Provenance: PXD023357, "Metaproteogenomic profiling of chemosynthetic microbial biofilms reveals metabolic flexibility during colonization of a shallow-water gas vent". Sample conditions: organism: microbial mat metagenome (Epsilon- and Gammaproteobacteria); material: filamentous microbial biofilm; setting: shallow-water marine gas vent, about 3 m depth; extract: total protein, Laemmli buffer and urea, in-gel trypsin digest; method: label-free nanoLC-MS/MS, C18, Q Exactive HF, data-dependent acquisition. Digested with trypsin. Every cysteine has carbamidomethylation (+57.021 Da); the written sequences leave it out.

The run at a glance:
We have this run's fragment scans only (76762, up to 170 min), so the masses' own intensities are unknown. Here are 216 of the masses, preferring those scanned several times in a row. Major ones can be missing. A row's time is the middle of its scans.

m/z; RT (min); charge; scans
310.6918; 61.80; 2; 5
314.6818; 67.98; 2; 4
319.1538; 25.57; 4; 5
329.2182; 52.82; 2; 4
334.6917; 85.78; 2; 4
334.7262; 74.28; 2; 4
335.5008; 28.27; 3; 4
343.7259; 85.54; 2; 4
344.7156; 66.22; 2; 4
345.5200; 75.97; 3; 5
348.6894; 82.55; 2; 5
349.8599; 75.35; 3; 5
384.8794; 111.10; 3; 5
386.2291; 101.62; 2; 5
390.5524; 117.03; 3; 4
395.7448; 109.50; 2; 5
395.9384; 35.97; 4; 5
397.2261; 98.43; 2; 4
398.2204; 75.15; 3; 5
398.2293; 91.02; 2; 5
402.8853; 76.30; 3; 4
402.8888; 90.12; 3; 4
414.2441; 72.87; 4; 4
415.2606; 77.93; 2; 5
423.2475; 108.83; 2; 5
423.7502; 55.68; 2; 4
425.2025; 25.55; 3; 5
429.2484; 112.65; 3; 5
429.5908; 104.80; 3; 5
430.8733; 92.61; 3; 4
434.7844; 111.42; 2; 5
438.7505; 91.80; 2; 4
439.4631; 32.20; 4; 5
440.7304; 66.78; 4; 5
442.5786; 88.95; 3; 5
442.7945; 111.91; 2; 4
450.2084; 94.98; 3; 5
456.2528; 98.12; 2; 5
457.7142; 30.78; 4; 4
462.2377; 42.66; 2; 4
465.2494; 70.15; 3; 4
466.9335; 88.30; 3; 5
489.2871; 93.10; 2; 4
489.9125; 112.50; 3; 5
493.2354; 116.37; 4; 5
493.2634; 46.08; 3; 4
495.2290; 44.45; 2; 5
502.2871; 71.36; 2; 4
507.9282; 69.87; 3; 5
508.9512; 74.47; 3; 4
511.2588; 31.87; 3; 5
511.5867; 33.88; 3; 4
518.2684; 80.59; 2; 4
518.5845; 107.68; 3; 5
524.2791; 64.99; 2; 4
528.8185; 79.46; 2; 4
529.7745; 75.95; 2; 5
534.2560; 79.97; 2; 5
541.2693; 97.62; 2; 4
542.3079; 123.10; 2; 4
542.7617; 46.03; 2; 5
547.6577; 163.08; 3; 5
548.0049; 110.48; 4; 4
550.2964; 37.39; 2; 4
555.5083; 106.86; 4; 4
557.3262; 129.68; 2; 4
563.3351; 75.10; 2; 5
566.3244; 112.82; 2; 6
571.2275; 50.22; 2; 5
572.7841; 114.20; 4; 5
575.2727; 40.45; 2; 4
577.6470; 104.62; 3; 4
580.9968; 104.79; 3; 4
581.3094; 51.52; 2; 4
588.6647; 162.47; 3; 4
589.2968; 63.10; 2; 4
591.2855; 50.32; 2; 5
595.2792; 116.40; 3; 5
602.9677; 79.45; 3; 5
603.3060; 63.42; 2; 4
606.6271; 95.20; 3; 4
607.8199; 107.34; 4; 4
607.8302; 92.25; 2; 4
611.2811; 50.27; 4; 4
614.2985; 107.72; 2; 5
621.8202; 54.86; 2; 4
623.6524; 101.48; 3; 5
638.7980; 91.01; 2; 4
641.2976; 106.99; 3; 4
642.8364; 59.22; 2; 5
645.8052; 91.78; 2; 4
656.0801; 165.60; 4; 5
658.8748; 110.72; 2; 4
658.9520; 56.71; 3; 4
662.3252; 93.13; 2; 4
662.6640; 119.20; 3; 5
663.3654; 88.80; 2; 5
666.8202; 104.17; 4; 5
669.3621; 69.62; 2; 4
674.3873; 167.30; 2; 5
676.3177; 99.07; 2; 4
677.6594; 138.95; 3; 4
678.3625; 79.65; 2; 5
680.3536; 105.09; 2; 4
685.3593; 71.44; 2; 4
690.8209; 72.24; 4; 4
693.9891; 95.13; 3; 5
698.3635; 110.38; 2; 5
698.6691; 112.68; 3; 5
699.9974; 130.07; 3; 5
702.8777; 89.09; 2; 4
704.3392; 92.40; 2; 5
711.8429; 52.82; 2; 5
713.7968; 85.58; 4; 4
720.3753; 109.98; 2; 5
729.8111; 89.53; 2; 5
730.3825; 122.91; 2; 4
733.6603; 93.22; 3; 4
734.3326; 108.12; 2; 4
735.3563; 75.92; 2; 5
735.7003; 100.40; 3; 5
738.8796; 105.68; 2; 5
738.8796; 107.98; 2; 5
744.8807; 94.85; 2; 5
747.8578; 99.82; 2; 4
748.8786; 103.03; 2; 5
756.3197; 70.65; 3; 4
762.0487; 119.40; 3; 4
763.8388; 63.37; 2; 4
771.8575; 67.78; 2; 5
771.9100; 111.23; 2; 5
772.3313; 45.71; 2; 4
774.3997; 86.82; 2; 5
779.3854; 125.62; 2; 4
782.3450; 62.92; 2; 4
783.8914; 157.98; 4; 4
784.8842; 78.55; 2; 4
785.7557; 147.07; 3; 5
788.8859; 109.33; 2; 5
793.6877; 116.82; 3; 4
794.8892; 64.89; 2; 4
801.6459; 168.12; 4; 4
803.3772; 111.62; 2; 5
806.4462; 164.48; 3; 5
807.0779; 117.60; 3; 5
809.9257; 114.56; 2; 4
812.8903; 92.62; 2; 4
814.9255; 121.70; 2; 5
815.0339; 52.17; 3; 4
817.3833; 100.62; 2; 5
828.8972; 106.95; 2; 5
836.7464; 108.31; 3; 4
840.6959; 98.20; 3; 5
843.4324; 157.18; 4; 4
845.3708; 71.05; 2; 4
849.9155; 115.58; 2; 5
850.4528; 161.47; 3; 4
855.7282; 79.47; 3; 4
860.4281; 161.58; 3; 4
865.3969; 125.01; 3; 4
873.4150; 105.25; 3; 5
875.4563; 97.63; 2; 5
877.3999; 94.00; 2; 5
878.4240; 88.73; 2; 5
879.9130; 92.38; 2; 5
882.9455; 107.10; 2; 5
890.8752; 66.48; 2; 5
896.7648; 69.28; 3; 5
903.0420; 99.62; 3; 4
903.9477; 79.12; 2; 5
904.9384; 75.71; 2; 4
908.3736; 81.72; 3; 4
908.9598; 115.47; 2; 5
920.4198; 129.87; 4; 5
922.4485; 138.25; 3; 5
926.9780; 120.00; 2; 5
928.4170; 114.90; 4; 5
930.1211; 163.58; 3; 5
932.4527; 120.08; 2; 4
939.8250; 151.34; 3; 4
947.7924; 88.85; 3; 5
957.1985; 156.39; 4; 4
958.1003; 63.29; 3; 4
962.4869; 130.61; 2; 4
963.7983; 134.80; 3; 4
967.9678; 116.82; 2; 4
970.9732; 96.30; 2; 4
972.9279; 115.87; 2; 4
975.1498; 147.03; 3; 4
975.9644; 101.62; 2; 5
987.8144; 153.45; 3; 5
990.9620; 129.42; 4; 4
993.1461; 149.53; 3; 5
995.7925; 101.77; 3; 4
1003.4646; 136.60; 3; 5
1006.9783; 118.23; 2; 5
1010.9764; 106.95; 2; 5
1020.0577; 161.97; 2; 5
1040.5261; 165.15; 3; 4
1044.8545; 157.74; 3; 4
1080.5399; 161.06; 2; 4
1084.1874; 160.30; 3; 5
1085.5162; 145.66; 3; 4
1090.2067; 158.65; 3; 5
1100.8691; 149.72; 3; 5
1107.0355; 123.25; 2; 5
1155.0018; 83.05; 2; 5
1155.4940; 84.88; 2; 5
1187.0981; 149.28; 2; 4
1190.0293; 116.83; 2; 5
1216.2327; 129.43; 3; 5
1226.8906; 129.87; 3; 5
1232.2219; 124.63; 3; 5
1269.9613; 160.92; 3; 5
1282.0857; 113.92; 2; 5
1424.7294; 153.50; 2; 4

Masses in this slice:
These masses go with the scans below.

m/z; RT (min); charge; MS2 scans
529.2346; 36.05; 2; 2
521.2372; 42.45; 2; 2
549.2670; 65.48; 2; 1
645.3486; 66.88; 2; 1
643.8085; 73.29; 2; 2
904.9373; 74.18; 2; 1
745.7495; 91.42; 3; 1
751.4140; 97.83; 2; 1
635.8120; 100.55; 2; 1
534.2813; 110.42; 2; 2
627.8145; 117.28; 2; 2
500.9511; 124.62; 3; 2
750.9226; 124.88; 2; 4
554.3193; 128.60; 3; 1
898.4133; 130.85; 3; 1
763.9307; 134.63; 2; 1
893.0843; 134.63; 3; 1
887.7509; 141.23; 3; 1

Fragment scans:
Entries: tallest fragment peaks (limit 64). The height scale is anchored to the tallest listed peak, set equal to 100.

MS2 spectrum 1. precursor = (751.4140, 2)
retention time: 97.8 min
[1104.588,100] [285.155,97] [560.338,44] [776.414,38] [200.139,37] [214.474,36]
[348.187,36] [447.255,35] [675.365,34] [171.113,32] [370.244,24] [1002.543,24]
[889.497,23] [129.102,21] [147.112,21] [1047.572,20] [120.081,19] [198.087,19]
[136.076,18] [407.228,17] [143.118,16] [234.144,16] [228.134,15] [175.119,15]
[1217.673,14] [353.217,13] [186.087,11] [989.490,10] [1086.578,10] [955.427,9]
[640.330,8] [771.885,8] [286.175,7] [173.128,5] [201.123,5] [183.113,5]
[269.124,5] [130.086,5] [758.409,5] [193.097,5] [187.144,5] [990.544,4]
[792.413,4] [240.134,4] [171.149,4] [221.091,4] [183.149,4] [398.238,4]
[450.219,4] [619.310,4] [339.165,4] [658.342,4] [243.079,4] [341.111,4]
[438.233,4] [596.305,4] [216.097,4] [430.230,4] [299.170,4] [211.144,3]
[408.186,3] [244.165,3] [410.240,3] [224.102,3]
Identified fragments:
ion	m/z
y1-18	129.102
y1-17	130.086
a2	143.118
y1	147.112
b2	171.113
int AN	186.087
int GGT-18	198.087
int NI-28	200.139
int GGT	216.097
int NI	228.134
y2	234.144
b3	285.155
int ANI	299.170
y3	348.187
a4	370.244
b4	398.238
y4-17	430.230
b5-17	438.233
y4	447.255
y5	560.338
b7-17	596.305
y6-17	658.342
y6	675.365
y7-18	758.409
y7	776.414
y8	889.497
y9	990.544
y10	1047.572
y11-18	1086.578
y11	1104.588
y12	1217.673
Best candidate: VANIGGTITN(deam)IVNSK - very strong, 99%

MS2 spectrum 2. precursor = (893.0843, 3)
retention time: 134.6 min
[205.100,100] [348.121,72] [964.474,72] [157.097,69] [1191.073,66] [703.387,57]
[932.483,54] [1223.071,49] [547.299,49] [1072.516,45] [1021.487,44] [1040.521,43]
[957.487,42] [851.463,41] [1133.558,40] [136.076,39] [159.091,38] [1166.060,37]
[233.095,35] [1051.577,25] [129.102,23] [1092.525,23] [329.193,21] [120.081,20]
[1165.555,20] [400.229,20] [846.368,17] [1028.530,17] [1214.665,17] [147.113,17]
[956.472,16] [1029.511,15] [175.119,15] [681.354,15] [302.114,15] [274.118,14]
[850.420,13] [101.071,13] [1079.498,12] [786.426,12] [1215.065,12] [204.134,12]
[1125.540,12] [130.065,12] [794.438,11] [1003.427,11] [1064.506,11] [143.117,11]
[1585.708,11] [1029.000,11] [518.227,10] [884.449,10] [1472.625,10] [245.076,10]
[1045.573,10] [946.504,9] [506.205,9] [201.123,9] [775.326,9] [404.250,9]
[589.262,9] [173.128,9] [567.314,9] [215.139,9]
Identified fragments:
ion	m/z
imm F	120.081
int GV-28	129.102
int GV	157.097
imm W	159.091
y1	175.119
a2	205.100
b2	233.095
int WS	274.118
int DW	302.114
y3	329.193
b3	348.121
y4	400.229
y5	547.299
y7	703.387
y8-64	786.426
y8	850.420
y10-64	957.487
y9	964.474
b8	1003.427
y10	1021.487
y11-64	1028.530
y19(2+)	1029.000
y19(2+) M+1	1029.511
y20-64(2+)	1040.521
y20(2+)	1072.516
y11	1092.525
y21-64(2+)	1133.558
y21(2+)	1165.555
y21(2+) M+1	1166.060
y22-64(2+)	1191.073
y22(2+)	1223.071
b12	1472.625
b13	1585.708
Best candidate: TMDWSEPRPEWGLAGNM(ox)GVFAGPR - very strong, 99%

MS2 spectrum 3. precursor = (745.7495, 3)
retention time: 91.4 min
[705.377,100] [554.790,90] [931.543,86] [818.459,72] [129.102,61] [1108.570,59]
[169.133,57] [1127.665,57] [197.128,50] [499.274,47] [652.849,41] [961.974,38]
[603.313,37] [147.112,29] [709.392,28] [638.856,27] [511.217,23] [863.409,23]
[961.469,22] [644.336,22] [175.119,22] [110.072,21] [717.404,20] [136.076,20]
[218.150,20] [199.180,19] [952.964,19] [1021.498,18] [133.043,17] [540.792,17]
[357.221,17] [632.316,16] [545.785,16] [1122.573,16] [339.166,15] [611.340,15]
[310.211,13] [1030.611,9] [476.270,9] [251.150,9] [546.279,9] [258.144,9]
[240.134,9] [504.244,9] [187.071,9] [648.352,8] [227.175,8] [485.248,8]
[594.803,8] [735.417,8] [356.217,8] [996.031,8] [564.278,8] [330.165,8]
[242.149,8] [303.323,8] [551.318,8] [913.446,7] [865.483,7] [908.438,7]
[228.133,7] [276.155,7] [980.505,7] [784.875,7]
Identified fragments:
ion	m/z
imm H	110.072
y1-18	129.102
y1	147.112
int PV-28	169.133
int PV	197.128
int LI-28	199.180
int LI	227.175
int VQ	228.133
int LH	251.150
y2-18	258.144
y2	276.155
int PVL	310.211
int SIE	330.165
y4	476.270
b10-18(2+)	545.785
b10-17(2+)	546.279
b10(2+)	554.790
b11-17(2+)	594.803
b11(2+)	603.313
b12-17(2+)	644.336
y6	648.352
b12(2+)	652.849
y7	705.377
b13(2+)	709.392
b6-18	717.404
b6	735.417
y8	818.459
y9	931.543
b9	980.505
y19-17(2+)	996.031
y10	1030.611
b10	1108.570
y11	1127.665
Best candidate: KVQELHTSGQPVLIGTASIEK - very strong, 99%

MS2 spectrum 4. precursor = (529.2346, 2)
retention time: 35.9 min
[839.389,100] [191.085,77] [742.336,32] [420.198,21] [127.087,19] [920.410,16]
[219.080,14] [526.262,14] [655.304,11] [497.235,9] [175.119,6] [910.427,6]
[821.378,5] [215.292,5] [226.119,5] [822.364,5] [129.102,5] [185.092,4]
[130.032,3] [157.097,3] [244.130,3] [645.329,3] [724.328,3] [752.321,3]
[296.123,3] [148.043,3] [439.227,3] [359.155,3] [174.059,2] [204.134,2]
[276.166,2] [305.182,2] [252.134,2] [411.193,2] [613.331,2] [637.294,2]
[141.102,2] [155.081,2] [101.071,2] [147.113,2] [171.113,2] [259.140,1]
Identified fragments:
ion	m/z
b2-64	155.081
int PS-28	157.097
y1	175.119
int PS	185.092
a2	191.085
b2	219.080
b3-64	252.134
y2-17	259.140
y2	276.166
y7-18(2+)	411.193
y7(2+)	420.198
y3	439.227
prec-64(2+)	497.235
y4	526.262
y5-18	637.294
y5	655.304
y6-18	724.328
y6	742.336
y7-18	821.378
y7-17	822.364
y7	839.389
y8	910.427
Best candidate: M(ox)APSESYTR - very strong, 99%

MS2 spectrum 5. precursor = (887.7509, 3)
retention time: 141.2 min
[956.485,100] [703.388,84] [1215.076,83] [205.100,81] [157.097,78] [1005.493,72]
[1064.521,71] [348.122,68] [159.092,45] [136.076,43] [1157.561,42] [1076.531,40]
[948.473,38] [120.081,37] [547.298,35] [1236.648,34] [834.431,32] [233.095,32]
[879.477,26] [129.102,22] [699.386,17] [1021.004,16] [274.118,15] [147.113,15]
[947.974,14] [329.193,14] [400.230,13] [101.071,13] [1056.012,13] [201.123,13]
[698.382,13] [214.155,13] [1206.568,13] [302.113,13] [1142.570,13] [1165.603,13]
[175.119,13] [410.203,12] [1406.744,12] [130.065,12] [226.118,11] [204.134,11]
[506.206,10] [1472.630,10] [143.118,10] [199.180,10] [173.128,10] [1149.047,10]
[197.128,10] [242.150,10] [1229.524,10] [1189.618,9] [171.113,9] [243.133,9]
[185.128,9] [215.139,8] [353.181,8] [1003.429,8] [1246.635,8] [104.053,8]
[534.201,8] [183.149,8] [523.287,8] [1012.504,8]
Compared with scan 2, the neutral mass is about 16.00 Da lighter. Shared peaks include that scan's b3, b8, b12, y1, y3, y4, y5 and y7. Moved by the same mass, divided by the ion's charge: scan 2's y8 to 834.431, y9 to 948.473, y10 to 1005.493, y11 to 1076.531, y19(2+) to 1021.004.
Identified fragments:
ion	m/z
imm M	104.053
imm F	120.081
int GV-28	129.102
int GL-28	143.118
int GV	157.097
imm W	159.092
int GL	171.113
y1	175.119
int LA	185.128
a2	205.100
int AGP	226.118
b2	233.095
int GLA	242.150
int WS	274.118
int DW	302.113
y3	329.193
b3	348.122
y4	400.230
a4	506.206
b4	534.201
y5	547.298
y7	703.388
y8	834.431
y18-17(2+)	947.974
y9	948.473
y18(2+)	956.485
b8	1003.429
y10	1005.493
y19(2+)	1021.004
y20-17(2+)	1056.012
y20(2+)	1064.521
y11	1076.531
y21-17(2+)	1149.047
y21(2+)	1157.561
y12	1189.618
y22-17(2+)	1206.568
y22(2+)	1215.076
b10	1229.524
y13	1246.635
b12	1472.630
Best candidate: TMDWSEPRPEWGLAGNMGVFAGPR - very strong, 99%

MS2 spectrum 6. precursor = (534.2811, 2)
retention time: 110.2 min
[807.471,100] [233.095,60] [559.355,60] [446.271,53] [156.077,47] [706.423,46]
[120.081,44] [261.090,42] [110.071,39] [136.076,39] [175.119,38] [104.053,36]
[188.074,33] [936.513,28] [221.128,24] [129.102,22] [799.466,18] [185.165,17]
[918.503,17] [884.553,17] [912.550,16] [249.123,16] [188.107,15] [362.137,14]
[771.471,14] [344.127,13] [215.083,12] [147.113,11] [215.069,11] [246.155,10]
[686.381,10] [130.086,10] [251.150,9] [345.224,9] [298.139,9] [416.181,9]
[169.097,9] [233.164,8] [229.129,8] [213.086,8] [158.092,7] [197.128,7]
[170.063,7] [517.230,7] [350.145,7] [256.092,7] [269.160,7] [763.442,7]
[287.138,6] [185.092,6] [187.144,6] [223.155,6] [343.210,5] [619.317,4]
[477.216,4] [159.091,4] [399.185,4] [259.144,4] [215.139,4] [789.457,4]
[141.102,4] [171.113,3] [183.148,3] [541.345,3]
Identified fragments:
ion	m/z
imm M	104.053
imm F	120.081
y1-17	158.092
int VA	171.113
y1	175.119
int LT-28	187.144
int LT-18	197.128
int LT	215.139
int TF-28	221.128
y2-17	229.129
a2	233.095
y2	246.155
int TF	249.123
b2	261.090
b3-18	344.127
y3	345.224
b3	362.137
y4	446.271
y5-18	541.345
y5	559.355
y6	706.423
y7-18	789.457
y7	807.471
y8-18	918.503
y8	936.513
Best candidate: METFLTVAR - very strong, 99%

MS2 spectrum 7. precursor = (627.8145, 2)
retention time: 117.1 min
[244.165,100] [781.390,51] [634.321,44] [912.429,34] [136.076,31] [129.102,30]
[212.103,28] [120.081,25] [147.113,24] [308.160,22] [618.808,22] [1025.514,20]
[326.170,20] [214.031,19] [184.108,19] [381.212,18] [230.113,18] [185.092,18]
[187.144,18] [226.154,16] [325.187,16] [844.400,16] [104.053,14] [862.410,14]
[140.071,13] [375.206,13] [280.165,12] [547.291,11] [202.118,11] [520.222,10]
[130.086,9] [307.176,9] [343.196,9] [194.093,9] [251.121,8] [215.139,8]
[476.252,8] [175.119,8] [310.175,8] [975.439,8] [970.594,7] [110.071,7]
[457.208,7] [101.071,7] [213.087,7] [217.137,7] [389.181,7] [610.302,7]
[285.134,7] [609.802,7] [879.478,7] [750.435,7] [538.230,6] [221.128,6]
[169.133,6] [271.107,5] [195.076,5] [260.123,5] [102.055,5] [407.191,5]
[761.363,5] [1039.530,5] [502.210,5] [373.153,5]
Identified fragments:
ion	m/z
a1	101.071
imm M	104.053
imm F	120.081
y1-18	129.102
y1-17	130.086
y1	147.113
int TL-28	187.144
a2	202.118
b2-18	212.103
b2-17	213.087
int TL	215.139
y2-18	226.154
b2	230.113
y2	244.165
int SAT	260.123
b3-18	325.187
b3-17	326.170
b3	343.196
y3	375.206
int FSAT	407.191
b4-17	457.208
y4	476.252
y5	547.291
prec-18(2+)	618.808
y6	634.321
b7-18	761.363
y7	781.390
b8-18	862.410
y8	912.429
y9	1025.514
Best candidate: QTLMFSATMPK - very strong, 99%

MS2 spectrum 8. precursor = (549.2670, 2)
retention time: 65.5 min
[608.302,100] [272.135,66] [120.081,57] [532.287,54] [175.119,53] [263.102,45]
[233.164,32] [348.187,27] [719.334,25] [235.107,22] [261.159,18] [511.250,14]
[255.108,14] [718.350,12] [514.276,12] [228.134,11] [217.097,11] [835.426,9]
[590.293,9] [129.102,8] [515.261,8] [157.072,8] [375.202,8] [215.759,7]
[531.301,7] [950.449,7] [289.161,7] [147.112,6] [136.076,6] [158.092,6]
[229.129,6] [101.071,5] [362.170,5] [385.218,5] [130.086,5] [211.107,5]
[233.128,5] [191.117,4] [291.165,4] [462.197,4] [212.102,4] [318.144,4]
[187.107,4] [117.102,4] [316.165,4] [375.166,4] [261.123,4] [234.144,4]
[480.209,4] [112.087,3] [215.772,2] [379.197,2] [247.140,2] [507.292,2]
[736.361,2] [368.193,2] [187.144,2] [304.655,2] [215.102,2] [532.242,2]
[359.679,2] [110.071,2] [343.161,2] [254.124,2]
Identified fragments:
ion	m/z
imm Q	101.071
imm F	120.081
y1-18	129.102
y1-17	130.086
imm Y	136.076
y1	147.112
int DV-28	187.107
int DV	215.102
int VQ	228.134
int PY-28	233.128
y2	234.144
a2	235.107
int PY	261.123
b2	263.102
y3	291.165
y6(2+)	304.655
int PYG	318.144
int DVQ	343.161
y4	348.187
y7-18(2+)	359.679
b3	362.170
int PYGG	375.166
int PYGGS	462.197
y5	511.250
y6-18	590.293
y6	608.302
y7-18	718.350
y7-17	719.334
y7	736.361
y8	835.426
y9	950.449
Best candidate: FDVQPYGGSK - very strong, 99%

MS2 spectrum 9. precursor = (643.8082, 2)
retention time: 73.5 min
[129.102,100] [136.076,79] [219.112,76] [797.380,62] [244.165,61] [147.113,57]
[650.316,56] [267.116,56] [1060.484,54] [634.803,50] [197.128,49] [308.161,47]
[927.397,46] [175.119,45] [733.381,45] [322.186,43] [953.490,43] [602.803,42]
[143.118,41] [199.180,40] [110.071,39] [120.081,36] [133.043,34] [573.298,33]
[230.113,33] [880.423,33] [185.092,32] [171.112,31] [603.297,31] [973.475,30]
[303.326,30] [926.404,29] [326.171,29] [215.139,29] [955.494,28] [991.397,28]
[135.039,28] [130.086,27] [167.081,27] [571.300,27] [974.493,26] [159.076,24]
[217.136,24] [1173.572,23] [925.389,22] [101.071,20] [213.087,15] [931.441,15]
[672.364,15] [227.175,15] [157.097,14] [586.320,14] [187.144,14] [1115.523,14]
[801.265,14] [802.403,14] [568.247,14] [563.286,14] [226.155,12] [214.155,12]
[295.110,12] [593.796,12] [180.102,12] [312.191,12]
Against scan 7, this peptide measures about 31.99 Da heavier. The peaks in common include scan 7's b2, y1 and y2.
Identified fragments:
ion	m/z
a1	101.071
imm F	120.081
y1-18	129.102
y1-17	130.086
y1	147.113
b2-17	213.087
y2-18	226.155
b2	230.113
y2	244.165
b3-17	326.171
y5	563.286
b5-64	573.298
y6-64	586.320
prec-18(2+)	634.803
y6	650.316
y7-64	733.381
y7	797.380
y8-64	880.423
y8-18	926.404
y8-17	927.397
Best candidate: QTLM(ox)FSATM(ox)PK - very strong, 99%

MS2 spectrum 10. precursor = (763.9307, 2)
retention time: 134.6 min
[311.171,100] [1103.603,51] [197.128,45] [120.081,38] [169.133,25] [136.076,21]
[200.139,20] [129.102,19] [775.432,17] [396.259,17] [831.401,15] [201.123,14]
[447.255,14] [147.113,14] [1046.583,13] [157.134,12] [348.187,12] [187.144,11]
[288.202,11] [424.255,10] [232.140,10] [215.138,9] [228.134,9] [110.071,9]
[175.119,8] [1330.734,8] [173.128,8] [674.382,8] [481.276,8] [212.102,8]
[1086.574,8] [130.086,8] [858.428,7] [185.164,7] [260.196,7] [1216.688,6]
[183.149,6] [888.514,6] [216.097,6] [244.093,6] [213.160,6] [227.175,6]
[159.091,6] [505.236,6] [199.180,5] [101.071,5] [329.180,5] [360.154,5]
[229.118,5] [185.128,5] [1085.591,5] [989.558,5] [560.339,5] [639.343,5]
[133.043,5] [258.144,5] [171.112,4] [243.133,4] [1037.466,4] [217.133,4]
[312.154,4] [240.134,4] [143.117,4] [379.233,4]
Compared with scan 1, the neutral mass is about 25.03 Da heavier. The peaks in common include scan 1's y1, y3, y4 and y5.
Identified fragments:
ion	m/z
y1-18	129.102
y1-17	130.086
int IG-28	143.117
y1	147.113
a2	169.133
int IG	171.112
int IV-28	185.164
int TI-28	187.144
b2	197.128
int NI-28	200.139
int IV	213.160
int TI	215.138
int TN	216.097
int NI	228.134
b3	311.171
int ITN	329.180
y3	348.187
a4	396.259
b4	424.255
y4	447.255
b5	481.276
y5	560.339
b7	639.343
y6	674.382
y7	775.432
y8	888.514
y9	989.558
y10	1046.583
y11-18	1085.591
y11-17	1086.574
y11	1103.603
y12	1216.688
y13	1330.734
Best candidate: (+26)-VANIGGTITNIVNSK - strong, 85%; something else - very weak, 15%

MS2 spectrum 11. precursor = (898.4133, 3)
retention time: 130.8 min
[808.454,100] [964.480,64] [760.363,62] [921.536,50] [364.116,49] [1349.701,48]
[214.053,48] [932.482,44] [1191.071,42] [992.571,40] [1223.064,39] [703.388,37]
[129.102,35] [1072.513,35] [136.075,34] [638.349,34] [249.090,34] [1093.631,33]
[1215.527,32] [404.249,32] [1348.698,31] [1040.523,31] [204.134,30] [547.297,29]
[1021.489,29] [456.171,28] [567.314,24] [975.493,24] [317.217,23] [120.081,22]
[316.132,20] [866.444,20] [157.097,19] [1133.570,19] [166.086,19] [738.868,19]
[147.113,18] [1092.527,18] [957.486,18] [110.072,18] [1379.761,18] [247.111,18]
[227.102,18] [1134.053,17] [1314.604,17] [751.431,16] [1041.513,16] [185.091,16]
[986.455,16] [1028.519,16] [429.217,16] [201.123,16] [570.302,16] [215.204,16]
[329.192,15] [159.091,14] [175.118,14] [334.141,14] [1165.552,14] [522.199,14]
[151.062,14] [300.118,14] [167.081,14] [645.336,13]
Against scan 2, the neutral mass is about 15.99 Da heavier. Recurring here: that scan's y5, y7, y9, y10, y11, y20(2+), y21(2+) and y22(2+). Moved by the same mass: that scan's b2 to 249.090, b3 to 364.116.
Identified fragments:
ion	m/z
imm F	120.081
imm W	159.091
y1	175.118
b2-64	185.091
b2	249.090
b3-64	300.118
y3	329.192
b3	364.116
y5	547.297
y7	703.388
y10-64	957.486
y9	964.480
y10	1021.489
y11-64	1028.519
y20-64(2+)	1040.523
y20(2+)	1072.513
y11	1092.527
y21(2+)	1165.552
y22-64(2+)	1191.071
y22(2+)	1223.064
Best candidate: TM(ox)DWSEPRPEWGLAGNM(ox)GVFAGPR - strong, 90%

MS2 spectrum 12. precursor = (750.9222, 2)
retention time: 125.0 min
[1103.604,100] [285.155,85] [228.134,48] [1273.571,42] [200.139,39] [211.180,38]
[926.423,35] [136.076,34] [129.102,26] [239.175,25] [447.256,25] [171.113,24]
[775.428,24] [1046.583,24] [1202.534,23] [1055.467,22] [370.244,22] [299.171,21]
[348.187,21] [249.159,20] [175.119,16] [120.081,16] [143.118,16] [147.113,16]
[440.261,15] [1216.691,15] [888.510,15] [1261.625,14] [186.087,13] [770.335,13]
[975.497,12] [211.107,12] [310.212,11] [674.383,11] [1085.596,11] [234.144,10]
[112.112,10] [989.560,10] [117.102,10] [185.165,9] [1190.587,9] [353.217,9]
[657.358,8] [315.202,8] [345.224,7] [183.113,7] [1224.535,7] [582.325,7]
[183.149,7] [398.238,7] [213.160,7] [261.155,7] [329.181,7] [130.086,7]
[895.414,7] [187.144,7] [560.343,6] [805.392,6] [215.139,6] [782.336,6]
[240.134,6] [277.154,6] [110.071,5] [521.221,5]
Relative to scan 1, the neutral mass is about 0.98 Da lighter. Shared peaks include scan 1's b2, b3, b4, y1, y2, y3, y4 and y5. Shifted by that mass: scan 1's y6 to 674.383, y7 to 775.428, y8 to 888.510, y9 to 989.560, y10 to 1046.583.
Identified fragments:
ion	m/z
y1-18	129.102
y1-17	130.086
a2	143.118
y1	147.113
b2	171.113
int IGG	228.134
y2	234.144
b3	285.155
int ANI	299.171
int ITN	329.181
y3	348.187
a4	370.244
b4	398.238
y4	447.256
y5	560.343
y6-17	657.358
y6	674.383
y7	775.428
y8	888.510
y9	989.560
y10	1046.583
y11-18	1085.596
y11	1103.604
y12	1216.691
Best candidate: VANIGGTITNIVNSK - very strong, 99%

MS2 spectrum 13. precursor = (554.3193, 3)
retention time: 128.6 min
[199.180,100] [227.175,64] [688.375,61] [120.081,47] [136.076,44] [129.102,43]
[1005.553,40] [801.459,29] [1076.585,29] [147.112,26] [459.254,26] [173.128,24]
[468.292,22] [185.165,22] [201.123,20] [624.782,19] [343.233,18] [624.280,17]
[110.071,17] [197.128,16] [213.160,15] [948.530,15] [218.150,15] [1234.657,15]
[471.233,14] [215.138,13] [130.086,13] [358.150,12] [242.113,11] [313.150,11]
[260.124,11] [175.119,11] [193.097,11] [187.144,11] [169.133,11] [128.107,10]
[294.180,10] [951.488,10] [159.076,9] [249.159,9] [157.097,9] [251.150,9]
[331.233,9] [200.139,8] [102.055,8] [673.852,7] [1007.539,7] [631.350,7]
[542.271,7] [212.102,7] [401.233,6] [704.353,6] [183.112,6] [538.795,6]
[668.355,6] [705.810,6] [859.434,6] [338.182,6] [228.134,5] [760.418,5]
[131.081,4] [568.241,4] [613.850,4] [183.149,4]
Identified fragments:
ion	m/z
imm H	110.071
imm F	120.081
y1-18	129.102
y1-17	130.086
int TG-28	131.081
imm Y	136.076
y1	147.112
int TG	159.076
int LV-28	185.165
a2	199.180
y2-18	200.139
y2-17	201.123
int LV	213.160
y2	218.150
b2	227.175
int TGT-18	242.113
int HL	251.150
int TGT	260.124
y3	331.233
int GYH	358.150
y7(2+)	401.233
y4	468.292
int IGYH	471.233
y10(2+)	538.795
y5	631.350
y13(2+)	668.355
y6	688.375
y7	801.459
y8	948.530
y9	1005.553
y10	1076.585
y12	1234.657
Best candidate: ILVTGTAGFIGYHLAK - very strong, 99%

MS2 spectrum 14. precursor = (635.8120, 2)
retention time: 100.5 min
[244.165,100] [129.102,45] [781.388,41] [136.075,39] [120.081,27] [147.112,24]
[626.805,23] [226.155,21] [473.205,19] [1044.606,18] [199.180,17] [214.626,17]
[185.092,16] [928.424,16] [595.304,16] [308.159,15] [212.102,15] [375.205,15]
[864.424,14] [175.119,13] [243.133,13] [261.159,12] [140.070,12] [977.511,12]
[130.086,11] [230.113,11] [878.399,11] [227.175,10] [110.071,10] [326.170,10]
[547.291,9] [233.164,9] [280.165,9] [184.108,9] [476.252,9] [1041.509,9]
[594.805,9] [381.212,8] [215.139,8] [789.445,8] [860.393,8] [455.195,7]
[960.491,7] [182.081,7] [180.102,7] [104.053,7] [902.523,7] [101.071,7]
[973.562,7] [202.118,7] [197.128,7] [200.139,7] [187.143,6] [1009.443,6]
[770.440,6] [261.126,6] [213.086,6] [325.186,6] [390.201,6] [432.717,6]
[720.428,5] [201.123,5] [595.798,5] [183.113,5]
Against scan 9, the neutral mass is about 15.99 Da lighter. Shared peaks include scan 9's b2, y1 and y2. Moved by the same mass: that scan's y5 to 547.291, y7 to 781.388.
Identified fragments:
ion	m/z
a1	101.071
imm M	104.053
imm F	120.081
y1-18	129.102
y1-17	130.086
y1	147.112
int TL-28	187.143
int TL-18	197.128
a2	202.118
b2-18	212.102
b2-17	213.086
int TL	215.139
y2-18	226.155
b2	230.113
y2	244.165
int LM(ox)	261.126
b3-18	325.186
b3-17	326.170
y3	375.205
b4-17	473.205
y4	476.252
y5	547.291
prec-18(2+)	626.805
y7	781.388
y8-64	864.424
b8-18	878.399
y8	928.424
y9-64	977.511
b9-18	1009.443
y9	1041.509
Best candidate: QTLM(ox)FSATMPK - very strong, 99%

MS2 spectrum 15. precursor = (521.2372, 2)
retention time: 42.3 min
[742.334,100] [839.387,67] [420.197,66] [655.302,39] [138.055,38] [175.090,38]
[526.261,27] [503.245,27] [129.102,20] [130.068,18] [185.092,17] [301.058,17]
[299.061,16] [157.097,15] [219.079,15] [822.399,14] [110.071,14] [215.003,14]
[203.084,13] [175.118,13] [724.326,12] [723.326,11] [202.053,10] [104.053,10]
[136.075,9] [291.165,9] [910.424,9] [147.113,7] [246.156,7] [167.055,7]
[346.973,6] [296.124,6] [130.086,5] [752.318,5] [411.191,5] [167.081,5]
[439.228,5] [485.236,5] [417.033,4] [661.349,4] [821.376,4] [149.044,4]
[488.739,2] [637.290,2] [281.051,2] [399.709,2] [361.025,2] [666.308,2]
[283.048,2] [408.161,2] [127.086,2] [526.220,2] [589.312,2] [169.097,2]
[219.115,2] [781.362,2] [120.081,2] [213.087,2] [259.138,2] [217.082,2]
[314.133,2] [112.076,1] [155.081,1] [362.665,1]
Relative to scan 4, the neutral mass is about 15.99 Da lighter. Recurring here: scan 4's y1, y3, y4, y5, y6, y7, y7(2+) and y8. Shifted by that mass: that scan's b2 to 203.084.
Identified fragments:
ion	m/z
imm M	104.053
imm Y	136.075
int PS-28	157.097
int PS-18	167.081
int AP	169.097
a2	175.090
y1	175.118
int PS	185.092
b2	203.084
int SE	217.082
y2-17	259.138
int PSE-18	296.124
int PSE	314.133
y6-18(2+)	362.665
y7-18(2+)	411.191
y7(2+)	420.197
y3	439.228
y4	526.261
y5-18	637.290
y5	655.302
y6-18	724.326
y6	742.334
y7-18	821.376
y7	839.387
y8	910.424
Best candidate: MAPSESYTR - very strong, 99%

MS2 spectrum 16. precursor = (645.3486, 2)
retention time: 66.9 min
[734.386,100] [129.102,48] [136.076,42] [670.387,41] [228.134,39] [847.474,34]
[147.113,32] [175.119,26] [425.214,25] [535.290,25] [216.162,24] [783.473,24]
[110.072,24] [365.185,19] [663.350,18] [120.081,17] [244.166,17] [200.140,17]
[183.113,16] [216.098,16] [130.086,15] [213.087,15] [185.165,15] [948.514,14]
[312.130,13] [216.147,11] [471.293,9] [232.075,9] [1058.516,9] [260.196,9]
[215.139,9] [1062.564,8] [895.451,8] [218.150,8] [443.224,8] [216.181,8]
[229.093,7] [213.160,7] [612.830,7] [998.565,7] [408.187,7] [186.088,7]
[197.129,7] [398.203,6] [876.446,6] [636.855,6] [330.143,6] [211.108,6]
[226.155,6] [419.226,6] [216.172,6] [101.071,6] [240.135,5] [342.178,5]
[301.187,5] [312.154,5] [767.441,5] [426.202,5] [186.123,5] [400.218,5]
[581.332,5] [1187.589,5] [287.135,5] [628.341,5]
Identified fragments:
ion	m/z
imm Q	101.071
y1-18	129.102
y1-17	130.086
y1	147.113
int QG	186.088
int TI-18	197.129
a2	200.140
b2-17	211.108
int TI	215.139
int NT	216.098
y2	218.150
b2	228.134
int NN	229.093
y3-64	301.187
int NNT-18	312.130
int NNT	330.143
b3	342.178
y3	365.185
int NTIA	400.218
b4-18	425.214
b4-17	426.202
b4	443.224
y5-64	471.293
y5	535.290
y6	663.350
y7-64	670.387
y7	734.386
y8-64	783.473
y8	847.474
y9	948.514
y10-64	998.565
y10	1062.564
Best candidate: INNTIAQGIM(ox)AK - very strong, 99%

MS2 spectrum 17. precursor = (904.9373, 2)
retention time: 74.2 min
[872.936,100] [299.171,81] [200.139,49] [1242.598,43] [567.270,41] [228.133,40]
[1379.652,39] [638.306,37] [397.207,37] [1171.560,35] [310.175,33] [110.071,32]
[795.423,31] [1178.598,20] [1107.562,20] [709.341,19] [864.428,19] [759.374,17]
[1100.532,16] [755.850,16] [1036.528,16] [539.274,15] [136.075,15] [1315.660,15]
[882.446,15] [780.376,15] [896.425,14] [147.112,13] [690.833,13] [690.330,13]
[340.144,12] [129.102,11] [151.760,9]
Identified fragments: none
Best candidate: unidentified

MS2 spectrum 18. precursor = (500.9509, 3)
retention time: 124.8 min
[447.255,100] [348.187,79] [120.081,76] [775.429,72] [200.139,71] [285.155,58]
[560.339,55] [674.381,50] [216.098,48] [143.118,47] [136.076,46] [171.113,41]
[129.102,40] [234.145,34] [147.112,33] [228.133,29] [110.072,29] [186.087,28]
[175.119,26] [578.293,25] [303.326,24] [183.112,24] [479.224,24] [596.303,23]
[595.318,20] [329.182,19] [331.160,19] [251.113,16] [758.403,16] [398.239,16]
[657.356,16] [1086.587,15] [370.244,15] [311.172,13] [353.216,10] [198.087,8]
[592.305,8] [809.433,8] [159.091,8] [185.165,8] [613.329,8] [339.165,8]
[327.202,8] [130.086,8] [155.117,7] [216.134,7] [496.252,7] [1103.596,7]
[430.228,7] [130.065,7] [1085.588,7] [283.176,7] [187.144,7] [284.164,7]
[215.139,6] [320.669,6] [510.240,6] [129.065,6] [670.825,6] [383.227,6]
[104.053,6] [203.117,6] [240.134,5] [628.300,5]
Same neutral mass as scan 12, in a different charge state and at about the same time. Shared peaks include scan 12's y1, y2, y3, y4, y5, y6, y7 and y11.
Identified fragments:
ion	m/z
y1-18	129.102
y1-17	130.086
a2	143.118
y1	147.112
b2	171.113
int AN	186.087
int TI-28	187.144
int TN-18	198.087
int NI-28	200.139
int TI	215.139
int TN	216.098
y2-18	216.134
int NI	228.133
y2	234.145
b3	285.155
int NIV	327.202
y6-17(2+)	329.182
y3-17	331.160
y3	348.187
a4	370.244
b4	398.239
y4-17	430.228
y4	447.255
y5	560.339
b7-18	595.318
b7-17	596.303
b7	613.329
y6-17	657.356
y6	674.381
y7-17	758.403
y7	775.429
y11-18	1085.588
y11	1103.596
Best candidate: VANIGGTITNIVNSK - very strong, 99%

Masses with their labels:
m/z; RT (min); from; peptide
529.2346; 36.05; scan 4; M(ox)APSESYTR
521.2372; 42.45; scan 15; MAPSESYTR
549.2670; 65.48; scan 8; FDVQPYGGSK
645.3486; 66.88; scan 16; INNTIAQGIM(ox)AK
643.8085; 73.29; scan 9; QTLM(ox)FSATM(ox)PK
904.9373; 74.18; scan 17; unknown
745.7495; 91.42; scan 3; KVQELHTSGQPVLIGTASIEK
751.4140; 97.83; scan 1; VANIGGTITN(deam)IVNSK
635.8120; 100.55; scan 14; QTLM(ox)FSATMPK
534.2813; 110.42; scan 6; METFLTVAR
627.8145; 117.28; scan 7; QTLMFSATMPK
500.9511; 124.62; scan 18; VANIGGTITNIVNSK
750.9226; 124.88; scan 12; VANIGGTITNIVNSK
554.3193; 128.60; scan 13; ILVTGTAGFIGYHLAK
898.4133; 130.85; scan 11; TM(ox)DWSEPRPEWGLAGNM(ox)GVFAGPR
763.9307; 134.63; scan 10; (+26)-VANIGGTITNIVNSK
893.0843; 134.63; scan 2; TMDWSEPRPEWGLAGNM(ox)GVFAGPR
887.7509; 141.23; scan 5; TMDWSEPRPEWGLAGNMGVFAGPR